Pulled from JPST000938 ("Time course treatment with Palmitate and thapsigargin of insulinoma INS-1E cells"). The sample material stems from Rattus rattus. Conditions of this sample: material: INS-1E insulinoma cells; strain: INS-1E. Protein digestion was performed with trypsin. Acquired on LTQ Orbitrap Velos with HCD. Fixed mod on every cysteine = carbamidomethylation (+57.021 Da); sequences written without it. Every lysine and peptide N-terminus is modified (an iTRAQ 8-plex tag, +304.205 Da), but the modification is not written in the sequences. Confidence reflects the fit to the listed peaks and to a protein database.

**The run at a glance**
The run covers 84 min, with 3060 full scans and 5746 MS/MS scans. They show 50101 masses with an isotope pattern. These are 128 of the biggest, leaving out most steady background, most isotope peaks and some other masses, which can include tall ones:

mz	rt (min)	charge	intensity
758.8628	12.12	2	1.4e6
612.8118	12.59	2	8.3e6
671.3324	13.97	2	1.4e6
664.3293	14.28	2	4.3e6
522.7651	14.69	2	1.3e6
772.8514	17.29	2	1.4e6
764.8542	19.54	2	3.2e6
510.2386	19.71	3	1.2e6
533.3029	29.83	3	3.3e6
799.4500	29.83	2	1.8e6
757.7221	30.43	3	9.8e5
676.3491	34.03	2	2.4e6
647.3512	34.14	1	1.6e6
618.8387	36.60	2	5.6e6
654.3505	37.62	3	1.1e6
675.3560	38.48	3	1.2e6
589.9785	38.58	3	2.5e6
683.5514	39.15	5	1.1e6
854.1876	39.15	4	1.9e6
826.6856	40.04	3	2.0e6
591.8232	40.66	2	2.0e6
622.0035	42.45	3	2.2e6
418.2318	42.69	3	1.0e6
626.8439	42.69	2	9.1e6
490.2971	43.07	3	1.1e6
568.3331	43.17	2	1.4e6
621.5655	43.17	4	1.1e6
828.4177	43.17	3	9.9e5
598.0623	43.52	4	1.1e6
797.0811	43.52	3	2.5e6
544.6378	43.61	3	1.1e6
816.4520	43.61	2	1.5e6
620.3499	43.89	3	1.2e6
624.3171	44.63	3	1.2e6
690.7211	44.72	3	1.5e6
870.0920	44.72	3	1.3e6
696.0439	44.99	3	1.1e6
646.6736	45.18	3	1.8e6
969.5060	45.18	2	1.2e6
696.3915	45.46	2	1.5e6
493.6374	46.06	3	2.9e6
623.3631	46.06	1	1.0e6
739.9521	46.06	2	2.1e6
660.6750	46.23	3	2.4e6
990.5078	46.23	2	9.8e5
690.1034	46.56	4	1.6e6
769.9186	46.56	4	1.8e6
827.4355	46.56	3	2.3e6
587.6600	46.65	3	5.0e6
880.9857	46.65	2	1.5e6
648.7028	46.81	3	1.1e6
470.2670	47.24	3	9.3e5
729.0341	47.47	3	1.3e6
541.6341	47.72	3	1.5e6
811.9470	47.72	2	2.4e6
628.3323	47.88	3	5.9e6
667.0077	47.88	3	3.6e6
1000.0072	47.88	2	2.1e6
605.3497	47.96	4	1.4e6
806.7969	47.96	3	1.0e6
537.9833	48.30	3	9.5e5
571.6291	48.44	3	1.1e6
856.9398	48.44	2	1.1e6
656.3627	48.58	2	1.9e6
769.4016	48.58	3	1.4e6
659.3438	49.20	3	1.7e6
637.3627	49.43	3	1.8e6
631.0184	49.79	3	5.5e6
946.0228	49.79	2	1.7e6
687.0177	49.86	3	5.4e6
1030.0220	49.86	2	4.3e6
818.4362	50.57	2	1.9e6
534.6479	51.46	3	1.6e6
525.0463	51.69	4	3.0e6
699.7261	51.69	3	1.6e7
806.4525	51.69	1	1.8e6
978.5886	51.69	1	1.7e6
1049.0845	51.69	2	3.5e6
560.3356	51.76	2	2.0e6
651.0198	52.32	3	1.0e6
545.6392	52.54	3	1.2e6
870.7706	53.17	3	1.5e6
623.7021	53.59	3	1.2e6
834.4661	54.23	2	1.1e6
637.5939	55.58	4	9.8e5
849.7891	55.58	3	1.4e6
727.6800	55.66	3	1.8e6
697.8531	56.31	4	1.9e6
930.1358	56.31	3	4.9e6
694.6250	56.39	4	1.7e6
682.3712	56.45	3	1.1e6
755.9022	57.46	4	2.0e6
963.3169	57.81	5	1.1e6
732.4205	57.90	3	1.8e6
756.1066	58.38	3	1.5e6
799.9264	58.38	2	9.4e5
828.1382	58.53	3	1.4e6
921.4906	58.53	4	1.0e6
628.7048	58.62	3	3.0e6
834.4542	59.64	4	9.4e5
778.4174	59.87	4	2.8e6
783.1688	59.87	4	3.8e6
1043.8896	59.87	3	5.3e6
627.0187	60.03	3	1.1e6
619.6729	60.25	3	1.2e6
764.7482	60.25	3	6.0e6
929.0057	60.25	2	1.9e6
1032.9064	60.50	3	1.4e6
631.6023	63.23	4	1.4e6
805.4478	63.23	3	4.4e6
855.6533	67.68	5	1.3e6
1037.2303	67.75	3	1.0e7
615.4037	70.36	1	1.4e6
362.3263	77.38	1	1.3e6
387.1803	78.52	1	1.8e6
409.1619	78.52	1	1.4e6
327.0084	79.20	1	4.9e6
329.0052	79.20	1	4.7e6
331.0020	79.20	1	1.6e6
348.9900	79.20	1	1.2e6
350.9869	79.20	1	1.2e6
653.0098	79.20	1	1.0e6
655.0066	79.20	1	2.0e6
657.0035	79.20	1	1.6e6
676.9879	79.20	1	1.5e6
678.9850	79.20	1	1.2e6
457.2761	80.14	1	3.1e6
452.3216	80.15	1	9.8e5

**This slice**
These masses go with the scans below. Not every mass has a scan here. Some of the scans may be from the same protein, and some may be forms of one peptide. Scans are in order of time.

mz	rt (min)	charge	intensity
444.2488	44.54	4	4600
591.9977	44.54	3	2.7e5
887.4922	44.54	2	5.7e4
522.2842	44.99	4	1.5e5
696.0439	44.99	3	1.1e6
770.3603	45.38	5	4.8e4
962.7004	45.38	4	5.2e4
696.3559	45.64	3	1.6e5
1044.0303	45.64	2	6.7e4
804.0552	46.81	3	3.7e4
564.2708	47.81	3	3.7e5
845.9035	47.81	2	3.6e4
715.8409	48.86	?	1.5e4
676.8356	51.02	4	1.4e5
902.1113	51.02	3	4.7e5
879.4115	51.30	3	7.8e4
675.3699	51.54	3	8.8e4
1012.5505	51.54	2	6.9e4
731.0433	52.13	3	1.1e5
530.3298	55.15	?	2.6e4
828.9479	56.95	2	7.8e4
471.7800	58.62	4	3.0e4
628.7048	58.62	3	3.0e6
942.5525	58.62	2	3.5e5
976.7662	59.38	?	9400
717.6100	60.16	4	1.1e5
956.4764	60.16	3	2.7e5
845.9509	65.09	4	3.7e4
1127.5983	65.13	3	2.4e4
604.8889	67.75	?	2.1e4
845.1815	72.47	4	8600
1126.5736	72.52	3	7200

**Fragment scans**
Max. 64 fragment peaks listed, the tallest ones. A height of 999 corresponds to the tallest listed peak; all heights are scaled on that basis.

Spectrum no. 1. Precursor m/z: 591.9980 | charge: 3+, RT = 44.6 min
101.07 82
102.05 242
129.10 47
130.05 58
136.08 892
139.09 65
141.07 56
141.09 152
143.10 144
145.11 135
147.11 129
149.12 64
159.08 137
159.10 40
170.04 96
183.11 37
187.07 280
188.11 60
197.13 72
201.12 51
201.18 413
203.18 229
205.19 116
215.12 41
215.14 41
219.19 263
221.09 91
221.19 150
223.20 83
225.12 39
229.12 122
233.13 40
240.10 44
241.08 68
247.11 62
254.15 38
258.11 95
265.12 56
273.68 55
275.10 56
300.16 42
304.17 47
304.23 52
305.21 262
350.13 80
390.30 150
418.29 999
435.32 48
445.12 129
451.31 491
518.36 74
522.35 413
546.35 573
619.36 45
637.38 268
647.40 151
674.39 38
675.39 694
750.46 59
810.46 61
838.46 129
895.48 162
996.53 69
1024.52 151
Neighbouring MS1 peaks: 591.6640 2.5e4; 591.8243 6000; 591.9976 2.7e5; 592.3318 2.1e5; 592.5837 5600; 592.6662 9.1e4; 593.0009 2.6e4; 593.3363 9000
Ranked matches:
1. IQEYGELDAK, probability 99%
From: Protein SDA1 homolog (Sdad1, Q5XIQ5, Rattus norvegicus)
Explained peaks:
- 101.07: imm. Q
- 102.05: imm. E
- 136.08: imm. Y
- 159.08: internal-GE-CO
- 187.07: internal-GE
- 201.12: internal-LD-CO
- 221.09: internal-YG
- 229.12: internal-LD
- 240.10: internal-QE-H2O
- 258.11: internal-QE
- 300.16: internal-GEL
- 305.21: tag ion
- 350.13: internal-EYG
- 390.30: a_1+
- 418.29: b_1+
- 451.31: y_1+
- 518.36: a_2+
- 522.35: y_2+
- 546.35: b_2+
- 619.36: y_3-H2O+
- 637.38: y_3+
- 647.40: a_3+
- 675.39: b_3+
- 750.46: y_4+
- 810.46: a_4+
- 838.46: b_4+
- 895.48: b_5+
- 996.53: a_6+
- 1024.52: b_6+

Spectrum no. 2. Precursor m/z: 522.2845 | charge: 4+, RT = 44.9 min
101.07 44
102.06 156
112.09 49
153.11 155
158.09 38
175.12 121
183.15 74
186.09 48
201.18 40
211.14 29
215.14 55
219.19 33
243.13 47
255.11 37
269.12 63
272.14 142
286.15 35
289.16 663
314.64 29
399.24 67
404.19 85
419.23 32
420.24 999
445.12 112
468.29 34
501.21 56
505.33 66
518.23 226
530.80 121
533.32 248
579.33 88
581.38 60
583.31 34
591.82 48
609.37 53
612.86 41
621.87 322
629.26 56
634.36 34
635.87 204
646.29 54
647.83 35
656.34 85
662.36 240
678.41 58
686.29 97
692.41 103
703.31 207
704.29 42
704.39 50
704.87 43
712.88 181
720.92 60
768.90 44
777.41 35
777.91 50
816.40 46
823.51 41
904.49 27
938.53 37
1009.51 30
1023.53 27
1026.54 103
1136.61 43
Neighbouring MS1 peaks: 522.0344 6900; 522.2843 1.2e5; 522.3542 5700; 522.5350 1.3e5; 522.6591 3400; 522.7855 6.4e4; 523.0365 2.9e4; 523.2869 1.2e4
Ranked matches:
1. DLEIERPILGQNDNR, probability 99%
From: Protein NDRG3 (Ndrg3, Q6AYR2, Rattus norvegicus)
Explained peaks:
- 101.07: imm. Q
- 102.06: imm. E
- 112.09: imm. R-NH3
- 158.09: y_1-NH3+
- 175.12: y_1+
- 183.15: internal-PI-CO
- 186.09: internal-GQ
- 211.14: internal-PI
- 215.14: internal-LE-CO
- 243.13: internal-LE
- 272.14: y_2-NH3+
- 286.15: internal-ER
- 289.16: y_2+
- 314.64: y_5-H2O++
- 399.24: internal-IER
- 404.19: y_3+
- 420.24: b_1+
- 501.21: y_4-NH3+
- 505.33: a_2+
- 518.23: y_4+
- 530.80: b_6++
- 533.32: b_2+
- 579.33: b_7++
- 583.31: y_10-NH3++
- 591.82: y_10++
- 629.26: y_5-NH3+
- 635.87: b_8++
- 646.29: y_5+
- 647.83: y_11-NH3++
- 656.34: y_11++
- 662.36: b_3+
- 686.29: y_6-NH3+
- 692.41: b_9++
- 703.31: y_6+
- 712.88: y_12++
- 720.92: b_10++
- 768.90: y_13-NH3++
- 777.41: y_13++
- 777.91: y_13++ isotope
- 816.40: y_7+
- 904.49: b_5+
- 1009.51: y_9-NH3+
- 1026.54: y_9+

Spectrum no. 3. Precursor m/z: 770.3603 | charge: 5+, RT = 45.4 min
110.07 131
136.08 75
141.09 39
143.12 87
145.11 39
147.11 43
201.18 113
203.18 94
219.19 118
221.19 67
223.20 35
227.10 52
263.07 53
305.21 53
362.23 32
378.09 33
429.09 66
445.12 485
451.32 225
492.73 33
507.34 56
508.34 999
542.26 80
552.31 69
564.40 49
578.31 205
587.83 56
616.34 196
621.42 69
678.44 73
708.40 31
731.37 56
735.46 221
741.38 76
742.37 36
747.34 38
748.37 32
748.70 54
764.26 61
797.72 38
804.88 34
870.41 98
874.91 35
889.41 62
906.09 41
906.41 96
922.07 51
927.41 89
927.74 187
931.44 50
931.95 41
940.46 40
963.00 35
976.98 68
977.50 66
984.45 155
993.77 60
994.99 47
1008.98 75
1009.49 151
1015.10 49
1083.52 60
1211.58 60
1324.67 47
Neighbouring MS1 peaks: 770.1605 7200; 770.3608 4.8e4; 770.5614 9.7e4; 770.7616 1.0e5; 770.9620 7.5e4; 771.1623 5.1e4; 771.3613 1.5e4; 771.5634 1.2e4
Ranked matches:
1. GTDYENVQIHM[+15.9949]GTIHPEFCDDM[+15.9949]DAGGLGK, probability 99%
From: Chromosome alignment-maintaining phosphoprotein 1 (Champ1, A6IWF8, Rattus norvegicus)
Explained peaks:
- 110.07: imm. H
- 136.08: imm. Y
- 227.10: internal-PE
- 263.07: internal-DM[+15.9949]
- 305.21: tag ion
- 362.23: b_1+
- 378.09: internal-DDM[+15.9949]
- 451.32: y_1+
- 508.34: y_2+
- 578.31: b_3+
- 621.42: y_3+
- 678.44: y_4+
- 731.37: b_10++
- 735.46: y_5+
- 741.38: b_4+
- 742.37: b_4+ isotope
- 747.34: y_18+++
- 748.37: b_17+++
- 748.70: b_17+++ isotope
- 764.26: internal-PEFCDD
- 804.88: b_11++
- 870.41: b_5+
- 874.91: b_13-H2O++
- 927.41: b_21+++
- 927.74: b_21+++ isotope
- 931.44: b_14-H2O++
- 931.95: b_14-NH3++
- 940.46: b_14++
- 984.45: b_6+
- 1008.98: b_15++
- 1009.49: b_15++ isotope
- 1083.52: b_7+
- 1211.58: b_8+
- 1324.67: b_9+

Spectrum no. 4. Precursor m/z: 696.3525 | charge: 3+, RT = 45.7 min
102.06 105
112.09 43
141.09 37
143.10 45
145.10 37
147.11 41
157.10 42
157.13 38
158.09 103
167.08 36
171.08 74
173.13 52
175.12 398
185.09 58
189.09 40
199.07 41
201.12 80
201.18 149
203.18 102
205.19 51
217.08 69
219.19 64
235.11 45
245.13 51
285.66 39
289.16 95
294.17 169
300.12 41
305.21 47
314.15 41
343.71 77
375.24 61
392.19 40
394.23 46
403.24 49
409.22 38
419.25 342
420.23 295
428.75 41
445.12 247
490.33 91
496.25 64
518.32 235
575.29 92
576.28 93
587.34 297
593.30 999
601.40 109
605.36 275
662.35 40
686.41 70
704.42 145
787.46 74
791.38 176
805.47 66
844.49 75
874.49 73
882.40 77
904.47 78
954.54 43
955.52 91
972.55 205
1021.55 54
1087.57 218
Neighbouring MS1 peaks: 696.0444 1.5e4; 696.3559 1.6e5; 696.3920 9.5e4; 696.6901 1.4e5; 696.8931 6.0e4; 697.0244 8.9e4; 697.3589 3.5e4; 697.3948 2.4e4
Ranked matches:
1. NVSVTSEALSSDPSFSR, probability 99%
From: Selenocysteine insertion sequence-binding protein 2 (Secisbp2, Q9QX72, Rattus norvegicus)
Explained peaks:
- 102.06: imm. E
- 112.09: imm. R-NH3
- 157.10: internal-PS-CO
- 158.09: y_1-NH3+
- 167.08: internal-PS-H2O
- 171.08: internal-TS-H2O
- 173.13: internal-VT-CO
- 175.12: y_1+
- 185.09: internal-PS
- 189.09: internal-TS
- 199.07: internal-SE-H2O
- 201.12: internal-VT
- 217.08: internal-SE
- 235.11: internal-SF
- 245.13: y_2-NH3+
- 300.12: internal-SDP
- 305.21: tag ion
- 392.19: y_3-NH3+
- 409.22: y_3+
- 419.25: b_1+
- 490.33: a_2+
- 496.25: y_4+
- 518.32: b_2+
- 575.29: y_5-H2O+
- 576.28: y_5-NH3+
- 587.34: b_3-H2O+
- 593.30: y_5+
- 605.36: b_3+
- 686.41: b_4-H2O+
- 704.42: b_4+
- 787.46: b_5-H2O+
- 805.47: b_5+
- 874.49: b_6-H2O+
- 882.40: y_8+
- 1021.55: b_7+

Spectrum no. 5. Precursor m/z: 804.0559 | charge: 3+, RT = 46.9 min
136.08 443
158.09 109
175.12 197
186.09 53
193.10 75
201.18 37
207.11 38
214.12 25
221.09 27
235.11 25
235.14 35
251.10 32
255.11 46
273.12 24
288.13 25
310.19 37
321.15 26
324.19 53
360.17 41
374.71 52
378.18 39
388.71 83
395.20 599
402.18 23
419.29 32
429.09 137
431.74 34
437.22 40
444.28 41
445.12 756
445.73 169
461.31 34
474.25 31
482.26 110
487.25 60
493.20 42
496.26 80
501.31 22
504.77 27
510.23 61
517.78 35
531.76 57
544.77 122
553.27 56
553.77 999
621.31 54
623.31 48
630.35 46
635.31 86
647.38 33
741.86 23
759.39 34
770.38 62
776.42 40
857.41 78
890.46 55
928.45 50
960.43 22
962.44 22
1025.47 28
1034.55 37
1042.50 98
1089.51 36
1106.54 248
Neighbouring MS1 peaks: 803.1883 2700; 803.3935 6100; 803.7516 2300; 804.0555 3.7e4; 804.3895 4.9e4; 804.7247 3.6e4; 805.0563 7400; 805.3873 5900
Ranked matches:
1. RGEENTDYVNASFIDGYR, probability 99%
From: Receptor-type tyrosine-protein phosphatase alpha (Ptpra, A0A8J8YBN3, Rattus norvegicus)
Explained peaks:
- 136.08: imm. Y
- 158.09: y_1-NH3+
- 175.12: y_1+
- 186.09: internal-NA
- 193.10: internal-GY-CO
- 207.11: internal-SF-CO
- 214.12: internal-VN
- 221.09: internal-GY
- 235.11: internal-SF
- 255.11: internal-NAS-H2O
- 273.12: internal-NAS
- 321.15: y_2-NH3+
- 324.19: b_3++
- 378.18: y_3-NH3+
- 388.71: b_4++
- 395.20: y_3+
- 437.22: b_5-NH3++
- 445.73: b_5++
- 461.31: b_1+
- 487.25: b_6-H2O++
- 493.20: y_4-NH3+
- 496.26: b_6++
- 501.31: b_2-NH3+
- 510.23: y_4+
- 544.77: b_7-H2O++
- 553.77: b_7++
- 623.31: y_5+
- 630.35: b_3-NH3+
- 635.31: b_8++
- 647.38: b_3+
- 741.86: b_10++
- 759.39: b_4-NH3+
- 770.38: y_6+
- 776.42: b_4+
- 857.41: y_7+
- 890.46: b_5+
- 928.45: y_8+
- 1025.47: y_9-NH3+
- 1042.50: y_9+
- 1089.51: b_7-NH3+
- 1106.54: b_7+

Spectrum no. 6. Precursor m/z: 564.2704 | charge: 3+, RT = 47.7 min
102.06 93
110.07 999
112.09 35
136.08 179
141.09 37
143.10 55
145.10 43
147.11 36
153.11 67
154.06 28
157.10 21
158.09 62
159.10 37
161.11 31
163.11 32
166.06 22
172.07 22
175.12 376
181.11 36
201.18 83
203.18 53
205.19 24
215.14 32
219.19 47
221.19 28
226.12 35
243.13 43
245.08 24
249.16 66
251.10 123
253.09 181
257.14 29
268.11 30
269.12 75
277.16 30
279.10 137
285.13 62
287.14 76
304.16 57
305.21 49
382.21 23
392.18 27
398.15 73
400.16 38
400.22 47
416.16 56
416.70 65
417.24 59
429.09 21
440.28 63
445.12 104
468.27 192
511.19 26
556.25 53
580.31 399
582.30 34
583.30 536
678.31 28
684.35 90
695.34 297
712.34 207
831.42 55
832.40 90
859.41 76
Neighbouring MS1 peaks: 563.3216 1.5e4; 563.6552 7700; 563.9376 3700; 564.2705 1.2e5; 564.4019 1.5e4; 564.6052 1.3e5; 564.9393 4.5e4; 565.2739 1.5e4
Ranked matches:
1. YDEFHDYLER, probability 99%
From: Ubiquitin carboxyl-terminal hydrolase 47 (Usp47, A0A8I6A571, Rattus norvegicus)
Explained peaks:
- 102.06: imm. E
- 110.07: imm. H
- 112.09: imm. R-NH3
- 136.08: imm. Y
- 158.09: y_1-NH3+
- 175.12: y_1+
- 215.14: internal-LE-CO
- 243.13: internal-LE
- 245.08: internal-DE
- 249.16: internal-YL-CO
- 251.10: internal-DY-CO
- 253.09: internal-HD
- 257.14: internal-FH-CO
- 277.16: internal-YL
- 279.10: internal-DY
- 285.13: internal-FH
- 287.14: y_2-NH3+
- 304.16: y_2+
- 305.21: tag ion
- 392.18: internal-DYL
- 400.16: internal-FHD
- 400.22: y_3-NH3+
- 416.16: internal-HDY
- 416.70: y_6++
- 417.24: y_3+
- 440.28: a_1+
- 468.27: b_1+
- 556.25: b_6++
- 580.31: y_4+
- 583.30: b_2+
- 678.31: y_5-NH3+
- 684.35: a_3+
- 695.34: y_5+
- 712.34: b_3+
- 831.42: a_4+
- 832.40: y_6+
- 859.41: b_4+

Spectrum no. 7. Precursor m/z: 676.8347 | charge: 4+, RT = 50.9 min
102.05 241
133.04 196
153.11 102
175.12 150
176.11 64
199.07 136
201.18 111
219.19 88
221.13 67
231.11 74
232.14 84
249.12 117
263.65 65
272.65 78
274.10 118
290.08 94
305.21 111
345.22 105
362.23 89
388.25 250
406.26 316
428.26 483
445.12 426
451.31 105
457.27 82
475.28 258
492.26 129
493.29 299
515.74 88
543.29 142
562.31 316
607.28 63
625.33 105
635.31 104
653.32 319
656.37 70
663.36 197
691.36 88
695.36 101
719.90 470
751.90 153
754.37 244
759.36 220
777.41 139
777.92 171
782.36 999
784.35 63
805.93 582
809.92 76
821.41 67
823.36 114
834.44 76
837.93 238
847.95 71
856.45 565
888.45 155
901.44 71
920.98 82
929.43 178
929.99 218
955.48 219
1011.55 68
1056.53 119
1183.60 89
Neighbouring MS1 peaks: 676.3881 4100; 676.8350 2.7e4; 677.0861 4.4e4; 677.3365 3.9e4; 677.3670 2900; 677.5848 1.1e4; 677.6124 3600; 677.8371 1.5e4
Ranked matches:
1. TSCEFTGDILRTPVSEDM[+15.9949]LGR, probability 99%
From: V-type proton ATPase subunit B, brain isoform (Atp6v1b2, P62815, Rattus norvegicus)
Explained peaks:
- 102.05: imm. E
- 133.04: imm. C(cam)
- 175.12: y_1+
- 232.14: y_2+
- 274.10: internal-TGD
- 305.21: tag ion
- 345.22: y_3+
- 406.26: b_1+
- 428.26: y_4-CH4SO+
- 475.28: b_2-H2O+
- 492.26: y_4+
- 493.29: b_2+
- 543.29: y_5-CH4SO+
- 607.28: y_5+
- 625.33: a_3+
- 635.31: b_3-H2O+
- 653.32: b_3+
- 663.36: y_12-CH4SO++
- 695.36: y_12++
- 719.90: y_13-CH4SO++
- 751.90: y_13++
- 754.37: a_4+
- 759.36: y_7-CH4SO+
- 782.36: b_4+
- 805.93: y_15-CH4SO++
- 823.36: y_7+
- 837.93: y_15++
- 856.45: y_16-CH4SO++
- 888.45: y_16++
- 901.44: a_5+
- 929.43: b_5+
- 955.48: y_9-CH4SO+
- 1056.53: y_10-CH4SO+

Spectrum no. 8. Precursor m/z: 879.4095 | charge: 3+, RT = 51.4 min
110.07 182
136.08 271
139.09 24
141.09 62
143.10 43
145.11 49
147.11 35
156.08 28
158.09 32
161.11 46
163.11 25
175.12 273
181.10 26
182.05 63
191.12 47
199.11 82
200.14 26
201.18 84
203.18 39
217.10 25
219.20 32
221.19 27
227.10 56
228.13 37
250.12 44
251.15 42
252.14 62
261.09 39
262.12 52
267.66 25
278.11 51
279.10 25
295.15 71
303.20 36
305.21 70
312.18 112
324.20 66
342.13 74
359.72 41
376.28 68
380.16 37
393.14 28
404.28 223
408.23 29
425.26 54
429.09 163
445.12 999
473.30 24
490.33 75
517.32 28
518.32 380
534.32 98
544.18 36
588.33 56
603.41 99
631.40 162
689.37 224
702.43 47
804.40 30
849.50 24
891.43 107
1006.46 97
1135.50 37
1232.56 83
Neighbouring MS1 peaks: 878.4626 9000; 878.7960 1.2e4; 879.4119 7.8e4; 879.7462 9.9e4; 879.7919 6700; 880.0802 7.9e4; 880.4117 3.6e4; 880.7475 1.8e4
Ranked matches: unidentified

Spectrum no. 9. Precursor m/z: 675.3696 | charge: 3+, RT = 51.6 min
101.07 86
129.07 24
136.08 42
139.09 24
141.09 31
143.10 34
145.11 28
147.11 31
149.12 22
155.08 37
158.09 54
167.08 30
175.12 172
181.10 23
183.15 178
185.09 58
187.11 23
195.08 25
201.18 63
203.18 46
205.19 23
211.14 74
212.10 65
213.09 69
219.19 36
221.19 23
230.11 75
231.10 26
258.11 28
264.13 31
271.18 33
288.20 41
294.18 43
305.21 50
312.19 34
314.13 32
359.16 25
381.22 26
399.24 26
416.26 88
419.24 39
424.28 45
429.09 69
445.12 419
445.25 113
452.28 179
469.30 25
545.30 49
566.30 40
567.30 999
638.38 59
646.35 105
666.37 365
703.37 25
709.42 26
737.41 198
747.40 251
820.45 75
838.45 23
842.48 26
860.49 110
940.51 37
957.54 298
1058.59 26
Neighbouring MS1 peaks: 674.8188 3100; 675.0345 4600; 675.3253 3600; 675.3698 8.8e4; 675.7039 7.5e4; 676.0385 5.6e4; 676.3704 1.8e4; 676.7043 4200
Ranked matches:
1. FDVATQTPLTTEQLR, probability 99%
From: Alanine--tRNA ligase, mitochondrial (Aars2, D3ZX08, Rattus norvegicus)
Explained peaks:
- 101.07: imm. Q
- 158.09: y_1-NH3+
- 175.12: y_1+
- 183.15: internal-PL-CO
- 211.14: internal-PL
- 212.10: internal-TQ-H2O
- 213.09: internal-TE-H2O
- 230.11: internal-TQ
- 231.10: internal-TE
- 258.11: internal-EQ
- 271.18: y_2-NH3+
- 288.20: y_2+
- 294.18: internal-TPL-H2O
- 305.21: tag ion
- 312.19: internal-TPL
- 359.16: internal-TEQ
- 399.24: y_3-NH3+
- 416.26: y_3+
- 424.28: a_1+
- 452.28: b_1+
- 545.30: y_4+
- 567.30: b_2+
- 638.38: a_3+
- 646.35: y_5+
- 666.37: b_3+
- 709.42: a_4+
- 737.41: b_4+
- 747.40: y_6+
- 820.45: b_5-H2O+
- 838.45: b_5+
- 842.48: y_7-H2O+
- 860.49: y_7+
- 940.51: y_8-NH3+
- 957.54: y_8+
- 1058.59: y_9+

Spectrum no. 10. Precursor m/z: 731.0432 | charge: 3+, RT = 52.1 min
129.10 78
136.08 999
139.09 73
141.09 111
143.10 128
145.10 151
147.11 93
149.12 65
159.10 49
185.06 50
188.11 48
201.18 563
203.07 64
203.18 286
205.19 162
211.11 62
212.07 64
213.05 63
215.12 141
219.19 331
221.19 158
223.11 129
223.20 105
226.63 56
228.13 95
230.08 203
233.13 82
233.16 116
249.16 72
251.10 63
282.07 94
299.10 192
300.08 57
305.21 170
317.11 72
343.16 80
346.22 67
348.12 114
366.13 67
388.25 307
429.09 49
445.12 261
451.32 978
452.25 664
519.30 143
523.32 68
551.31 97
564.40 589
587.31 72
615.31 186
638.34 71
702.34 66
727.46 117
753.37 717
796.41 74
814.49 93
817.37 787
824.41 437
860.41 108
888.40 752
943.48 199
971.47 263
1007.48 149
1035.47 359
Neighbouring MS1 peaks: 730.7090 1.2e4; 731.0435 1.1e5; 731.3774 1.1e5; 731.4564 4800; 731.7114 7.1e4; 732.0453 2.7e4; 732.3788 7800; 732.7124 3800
Ranked matches:
1. M[+15.9949]YSDAFLNDSYLK, probability 99%
From: Cohesin subunit SA (Stag2, A0A0G2K4D9, Rattus norvegicus)
Explained peaks:
- 136.08: imm. Y
- 185.06: internal-SD-H2O
- 203.07: internal-SD
- 223.11: internal-YS-CO
- 228.13: internal-LN
- 230.08: internal-ND
- 251.10: internal-YS
- 299.10: internal-NDS-H2O
- 305.21: tag ion
- 317.11: internal-NDS
- 343.16: internal-LND
- 348.12: internal-YSD-H2O
- 366.13: internal-YSD
- 451.32: y_1+
- 452.25: b_1+
- 551.31: b_2-CH4SO+
- 564.40: y_2+
- 587.31: a_2+
- 615.31: b_2+
- 638.34: b_3-CH4SO+
- 702.34: b_3+
- 727.46: y_3+
- 753.37: b_4-CH4SO+
- 814.49: y_4+
- 817.37: b_4+
- 824.41: b_5-CH4SO+
- 860.41: a_5+
- 888.40: b_5+
- 971.47: b_6-CH4SO+
- 1007.48: a_6+
- 1035.47: b_6+

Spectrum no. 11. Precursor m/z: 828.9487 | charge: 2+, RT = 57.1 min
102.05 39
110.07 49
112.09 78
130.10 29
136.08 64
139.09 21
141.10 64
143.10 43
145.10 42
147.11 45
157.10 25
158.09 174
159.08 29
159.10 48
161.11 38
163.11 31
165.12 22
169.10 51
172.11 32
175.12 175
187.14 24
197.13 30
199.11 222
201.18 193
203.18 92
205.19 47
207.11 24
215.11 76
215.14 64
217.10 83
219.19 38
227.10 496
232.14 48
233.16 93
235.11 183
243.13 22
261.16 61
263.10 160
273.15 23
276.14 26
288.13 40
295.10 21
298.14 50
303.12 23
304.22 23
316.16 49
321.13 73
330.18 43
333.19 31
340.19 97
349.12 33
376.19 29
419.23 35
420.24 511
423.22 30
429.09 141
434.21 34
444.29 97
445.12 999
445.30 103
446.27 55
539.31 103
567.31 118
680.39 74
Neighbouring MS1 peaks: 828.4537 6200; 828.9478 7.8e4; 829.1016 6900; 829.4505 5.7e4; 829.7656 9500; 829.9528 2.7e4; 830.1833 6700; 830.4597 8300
Ranked matches:
1. DFLFSAPELTGR, probability 99%
From: Transforming, acidic coiled-coil containing protein 3, isoform CRA_a (Tacc3, A6IK54, Rattus norvegicus)
Explained peaks:
- 102.05: imm. E
- 112.09: imm. R-NH3
- 158.09: y_1-NH3+
- 175.12: y_1+
- 215.11: y_2-NH3+
- 232.14: y_2+
- 298.14: internal-APE
- 316.16: y_3-NH3+
- 333.19: y_3+
- 340.19: internal-PEL
- 419.23: internal-LFSA
- 420.24: b_1+
- 446.27: y_4+
- 539.31: a_2+
- 567.31: b_2+
- 680.39: b_3+

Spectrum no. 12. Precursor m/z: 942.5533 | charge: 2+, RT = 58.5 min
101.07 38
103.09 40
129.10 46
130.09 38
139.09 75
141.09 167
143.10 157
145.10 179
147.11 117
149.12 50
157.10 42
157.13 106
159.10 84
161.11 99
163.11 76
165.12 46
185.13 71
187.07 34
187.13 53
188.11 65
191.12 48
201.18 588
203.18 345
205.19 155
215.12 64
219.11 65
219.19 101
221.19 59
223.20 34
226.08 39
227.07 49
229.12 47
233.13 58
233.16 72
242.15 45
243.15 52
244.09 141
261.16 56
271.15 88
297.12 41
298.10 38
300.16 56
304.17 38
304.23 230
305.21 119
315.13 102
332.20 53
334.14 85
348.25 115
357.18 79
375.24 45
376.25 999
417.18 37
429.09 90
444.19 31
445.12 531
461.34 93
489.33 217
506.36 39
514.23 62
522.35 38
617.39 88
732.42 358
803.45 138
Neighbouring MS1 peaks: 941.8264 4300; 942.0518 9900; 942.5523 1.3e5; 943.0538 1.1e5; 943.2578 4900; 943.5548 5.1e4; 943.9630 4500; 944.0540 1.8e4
Ranked matches:
1. ALQDAFLAIDAK, probability 99%
From: Protein phosphatase 1G (Ppm1g, F1LNI5, Rattus norvegicus)
Explained peaks:
- 101.07: imm. Q
- 300.16: internal-AID
- 305.21: tag ion
- 315.13: internal-QDA
- 332.20: internal-AFL
- 334.14: internal-DAF
- 348.25: a_1+
- 357.18: internal-LQD
- 376.25: b_1+
- 461.34: a_2+
- 489.33: b_2+
- 522.35: y_2+
- 617.39: b_3+
- 732.42: b_4+
- 803.45: b_5+

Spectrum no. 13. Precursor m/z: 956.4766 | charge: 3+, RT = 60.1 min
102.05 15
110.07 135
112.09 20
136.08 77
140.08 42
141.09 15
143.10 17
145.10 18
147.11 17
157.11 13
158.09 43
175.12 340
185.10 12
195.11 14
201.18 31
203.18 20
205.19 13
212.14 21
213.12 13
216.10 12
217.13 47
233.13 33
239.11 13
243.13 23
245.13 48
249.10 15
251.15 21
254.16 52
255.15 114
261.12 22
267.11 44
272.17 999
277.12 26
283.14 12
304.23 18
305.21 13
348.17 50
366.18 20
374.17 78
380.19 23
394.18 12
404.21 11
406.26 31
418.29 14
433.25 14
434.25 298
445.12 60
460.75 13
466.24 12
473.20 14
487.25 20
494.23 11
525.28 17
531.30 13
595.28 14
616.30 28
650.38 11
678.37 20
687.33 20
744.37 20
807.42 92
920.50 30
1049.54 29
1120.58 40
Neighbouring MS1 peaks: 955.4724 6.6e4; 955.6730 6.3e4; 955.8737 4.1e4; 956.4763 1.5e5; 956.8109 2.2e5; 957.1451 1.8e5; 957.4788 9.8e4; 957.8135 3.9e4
Ranked matches:
1. EPFELEAFYTNLHEVPYPDPR, probability 99%
From: Heat shock 70 kDa protein 4L (Hspa4l, F7F2F3, Rattus norvegicus)
Explained peaks:
- 102.05: imm. E
- 110.07: imm. H
- 112.09: imm. R-NH3
- 136.08: imm. Y
- 157.11: y_1-H2O+
- 158.09: y_1-NH3+
- 175.12: y_1+
- 216.10: internal-TN
- 217.13: internal-PF-CO
- 233.13: internal-PY-CO
- 239.11: internal-HE-CO
- 243.13: internal-EL
- 245.13: internal-PF
- 249.10: internal-HE-H2O
- 251.15: internal-LH
- 254.16: y_2-H2O+
- 255.15: y_2-NH3+
- 261.12: internal-PY
- 267.11: internal-HE
- 272.17: y_2+
- 277.12: internal-FE
- 305.21: tag ion
- 348.17: internal-HEV-H2O
- 366.18: internal-HEV
- 374.17: internal-PFE
- 380.19: internal-LHE
- 406.26: a_1+
- 434.25: b_1+
- 466.24: y_4-H2O+
- 473.20: internal-PYPD
- 487.25: internal-PFEL
- 494.23: internal-NLHE
- 531.30: b_2+
- 616.30: internal-PFELE
- 650.38: a_3+
- 678.37: b_3+
- 687.33: internal-PFELEA
- 744.37: y_6+
- 807.42: b_4+
- 920.50: b_5+
- 1049.54: b_6+
- 1120.58: b_7+

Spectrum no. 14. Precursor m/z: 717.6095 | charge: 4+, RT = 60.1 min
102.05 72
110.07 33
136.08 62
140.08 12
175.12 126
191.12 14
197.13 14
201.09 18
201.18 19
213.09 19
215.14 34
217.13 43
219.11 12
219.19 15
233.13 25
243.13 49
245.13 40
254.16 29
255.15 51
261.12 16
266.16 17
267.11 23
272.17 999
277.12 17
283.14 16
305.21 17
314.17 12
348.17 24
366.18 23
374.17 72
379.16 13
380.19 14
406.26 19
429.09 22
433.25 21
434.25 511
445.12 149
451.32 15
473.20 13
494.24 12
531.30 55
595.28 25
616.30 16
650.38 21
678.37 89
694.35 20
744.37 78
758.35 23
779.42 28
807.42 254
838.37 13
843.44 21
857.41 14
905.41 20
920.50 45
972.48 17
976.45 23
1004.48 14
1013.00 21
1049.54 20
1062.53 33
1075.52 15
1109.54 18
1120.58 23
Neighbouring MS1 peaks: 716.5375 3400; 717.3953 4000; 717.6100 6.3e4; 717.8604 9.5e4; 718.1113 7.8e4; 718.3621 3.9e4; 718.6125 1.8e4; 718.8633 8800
Same neutral mass as scan 13, at another charge and at about the same time. Shared peaks include scan 13's b_3+, b_4+, b_5+, b_6+, b_7+, y_1+, y_2+ and y_6+.
Ranked matches:
1. EPFELEAFYTNLHEVPYPDPR, probability 99%
From: Heat shock 70 kDa protein 4L (Hspa4l, F7F2F3, Rattus norvegicus)
Explained peaks:
- 102.05: imm. E
- 110.07: imm. H
- 136.08: imm. Y
- 175.12: y_1+
- 191.12: internal-AF-CO
- 197.13: internal-VP
- 201.09: internal-EA
- 213.09: internal-PD
- 215.14: internal-EL-CO
- 217.13: internal-PF-CO
- 219.11: internal-AF
- 233.13: internal-PY-CO
- 243.13: internal-EL
- 245.13: internal-PF
- 254.16: y_2-H2O+
- 255.15: y_2-NH3+
- 261.12: internal-PY
- 267.11: internal-HE
- 272.17: y_2+
- 277.12: internal-FE
- 305.21: tag ion
- 314.17: internal-LEA
- 348.17: internal-HEV-H2O
- 366.18: internal-HEV
- 374.17: internal-PFE
- 379.16: internal-YTN
- 380.19: internal-LHE
- 406.26: a_1+
- 434.25: b_1+
- 473.20: internal-PYPD
- 494.24: internal-NLHE
- 531.30: b_2+
- 616.30: internal-PFELE
- 650.38: a_3+
- 678.37: b_3+
- 744.37: y_6+
- 779.42: a_4+
- 807.42: b_4+
- 843.44: y_7+
- 920.50: b_5+
- 972.48: y_8+
- 1004.48: b_14-NH3++
- 1013.00: b_14++
- 1049.54: b_6+
- 1062.53: b_15++
- 1109.54: y_9+
- 1120.58: b_7+

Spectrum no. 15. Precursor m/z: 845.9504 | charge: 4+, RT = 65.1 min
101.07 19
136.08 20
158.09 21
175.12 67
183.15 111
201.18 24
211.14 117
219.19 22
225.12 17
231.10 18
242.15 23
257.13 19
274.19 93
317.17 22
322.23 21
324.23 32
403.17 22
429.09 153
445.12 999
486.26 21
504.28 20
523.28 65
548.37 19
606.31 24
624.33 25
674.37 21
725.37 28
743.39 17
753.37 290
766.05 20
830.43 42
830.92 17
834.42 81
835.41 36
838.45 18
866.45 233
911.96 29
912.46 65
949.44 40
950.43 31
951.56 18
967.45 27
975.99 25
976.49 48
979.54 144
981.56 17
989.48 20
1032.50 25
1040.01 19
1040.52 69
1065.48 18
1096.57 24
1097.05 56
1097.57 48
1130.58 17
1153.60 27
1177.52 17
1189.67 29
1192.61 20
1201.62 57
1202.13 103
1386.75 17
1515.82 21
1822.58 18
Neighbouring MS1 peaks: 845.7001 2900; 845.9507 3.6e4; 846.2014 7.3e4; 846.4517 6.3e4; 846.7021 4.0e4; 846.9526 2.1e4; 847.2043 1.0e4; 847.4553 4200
Ranked matches:
1. W[+31.9898]TELLPLIQQYQVVRLDDCGLTEVR, probability 90%
From: Ribonuclease inhibitor (Rnh1, P29315, Rattus norvegicus)
Explained peaks:
- 101.07: imm. Q
- 136.08: imm. Y
- 158.09: y_1-NH3+
- 175.12: y_1+
- 274.19: y_2+
- 324.23: internal-LLP
- 486.26: y_4-H2O+
- 504.28: y_4+
- 523.28: b_1+
- 606.31: b_2-H2O+
- 624.33: b_2+
- 674.37: y_6+
- 725.37: a_3+
- 753.37: b_3+
- 830.43: y_14++
- 834.42: y_7+
- 835.41: y_7+ isotope
- 838.45: a_4+
- 866.45: b_4+
- 911.96: y_15++
- 949.44: y_8+
- 975.99: y_16++
- 976.49: y_16++ isotope
- 979.54: b_5+
- 1040.01: y_17++
- 1096.57: y_18++
- 1189.67: b_7+
- 1192.61: y_20-H2O++
- 1201.62: y_20++
- 1202.13: y_20++ isotope

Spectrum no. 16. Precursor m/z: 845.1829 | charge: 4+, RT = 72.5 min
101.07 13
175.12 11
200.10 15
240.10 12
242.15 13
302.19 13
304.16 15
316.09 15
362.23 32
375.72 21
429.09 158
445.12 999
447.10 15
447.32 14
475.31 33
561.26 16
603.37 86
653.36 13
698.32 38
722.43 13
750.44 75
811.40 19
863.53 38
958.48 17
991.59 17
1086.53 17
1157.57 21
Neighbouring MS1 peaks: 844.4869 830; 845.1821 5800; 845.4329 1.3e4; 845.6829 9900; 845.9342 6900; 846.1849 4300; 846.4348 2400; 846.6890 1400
Ranked matches:
1. GIQFLQEQGM[+15.9949]LGAAVEDIAQFLHQEER, probability 99%
From: Brefeldin A-inhibited guanine nucleotide-exchange protein 2 (Arfgef2, Q7TSU1, Rattus norvegicus)
Explained peaks:
- 101.07: imm. Q
- 175.12: y_1+
- 200.10: internal-GAA
- 242.15: internal-LGA
- 304.16: y_2+
- 362.23: b_1+
- 447.32: a_2+
- 475.31: b_2+
- 561.26: y_4+
- 603.37: b_3+
- 698.32: y_5+
- 750.44: b_4+
- 811.40: y_6+
- 863.53: b_5+
- 958.48: y_7+
- 991.59: b_6+
- 1086.53: y_8+
- 1157.57: y_9+

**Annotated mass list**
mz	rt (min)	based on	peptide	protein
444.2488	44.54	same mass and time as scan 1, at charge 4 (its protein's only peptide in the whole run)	IQEYGELDAK	Sdad1 (rests on one peptide)
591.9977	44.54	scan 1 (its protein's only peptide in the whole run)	IQEYGELDAK	Sdad1 (rests on one peptide)
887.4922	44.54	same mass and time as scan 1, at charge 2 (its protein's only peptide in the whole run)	IQEYGELDAK	Sdad1 (rests on one peptide)
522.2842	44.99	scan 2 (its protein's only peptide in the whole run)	DLEIERPILGQNDNR	Ndrg3 (rests on one peptide)
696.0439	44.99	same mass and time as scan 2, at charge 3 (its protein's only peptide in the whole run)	DLEIERPILGQNDNR	Ndrg3 (rests on one peptide)
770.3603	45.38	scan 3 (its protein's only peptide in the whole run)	GTDYENVQIHM[+15.9949]GTIHPEFCDDM[+15.9949]DAGGLGK	Champ1 (rests on one peptide)
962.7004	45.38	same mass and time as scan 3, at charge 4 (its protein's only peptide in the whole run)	GTDYENVQIHM[+15.9949]GTIHPEFCDDM[+15.9949]DAGGLGK	Champ1 (rests on one peptide)
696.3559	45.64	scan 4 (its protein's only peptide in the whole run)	NVSVTSEALSSDPSFSR	Secisbp2 (rests on one peptide)
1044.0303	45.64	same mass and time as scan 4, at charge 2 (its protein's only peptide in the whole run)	NVSVTSEALSSDPSFSR	Secisbp2 (rests on one peptide)
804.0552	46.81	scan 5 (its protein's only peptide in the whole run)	RGEENTDYVNASFIDGYR	Ptpra (rests on one peptide)
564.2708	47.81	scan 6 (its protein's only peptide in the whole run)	YDEFHDYLER	Usp47 (rests on one peptide)
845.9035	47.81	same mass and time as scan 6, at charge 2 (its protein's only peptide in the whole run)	YDEFHDYLER	Usp47 (rests on one peptide)
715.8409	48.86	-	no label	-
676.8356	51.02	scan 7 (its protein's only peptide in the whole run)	TSCEFTGDILRTPVSEDM[+15.9949]LGR	Atp6v1b2 (rests on one peptide)
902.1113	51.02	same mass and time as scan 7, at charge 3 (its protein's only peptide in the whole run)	TSCEFTGDILRTPVSEDM[+15.9949]LGR	Atp6v1b2 (rests on one peptide)
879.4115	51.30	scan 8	no label	-
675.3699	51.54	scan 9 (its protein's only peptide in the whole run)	FDVATQTPLTTEQLR	Aars2 (rests on one peptide)
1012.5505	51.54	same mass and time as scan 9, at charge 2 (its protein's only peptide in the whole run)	FDVATQTPLTTEQLR	Aars2 (rests on one peptide)
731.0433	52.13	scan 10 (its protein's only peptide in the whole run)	M[+15.9949]YSDAFLNDSYLK	Stag2 (rests on one peptide)
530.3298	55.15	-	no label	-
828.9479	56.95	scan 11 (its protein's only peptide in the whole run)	DFLFSAPELTGR	Tacc3 (rests on one peptide)
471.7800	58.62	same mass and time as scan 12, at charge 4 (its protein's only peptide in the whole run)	ALQDAFLAIDAK	Ppm1g (rests on one peptide)
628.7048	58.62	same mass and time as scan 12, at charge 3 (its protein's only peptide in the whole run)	ALQDAFLAIDAK	Ppm1g (rests on one peptide)
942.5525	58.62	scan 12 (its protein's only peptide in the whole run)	ALQDAFLAIDAK	Ppm1g (rests on one peptide)
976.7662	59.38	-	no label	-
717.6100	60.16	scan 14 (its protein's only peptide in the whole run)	EPFELEAFYTNLHEVPYPDPR	Hspa4l (rests on one peptide)
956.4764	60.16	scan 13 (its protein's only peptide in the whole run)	EPFELEAFYTNLHEVPYPDPR	Hspa4l (rests on one peptide)
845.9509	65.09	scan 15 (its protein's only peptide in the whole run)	W[+31.9898]TELLPLIQQYQVVRLDDCGLTEVR	Rnh1 (rests on one peptide)
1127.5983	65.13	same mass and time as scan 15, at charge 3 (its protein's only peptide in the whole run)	W[+31.9898]TELLPLIQQYQVVRLDDCGLTEVR	Rnh1 (rests on one peptide)
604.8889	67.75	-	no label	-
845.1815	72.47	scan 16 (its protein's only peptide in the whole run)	GIQFLQEQGM[+15.9949]LGAAVEDIAQFLHQEER	Arfgef2 (rests on one peptide)
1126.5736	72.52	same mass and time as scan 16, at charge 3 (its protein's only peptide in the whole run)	GIQFLQEQGM[+15.9949]LGAAVEDIAQFLHQEER	Arfgef2 (rests on one peptide)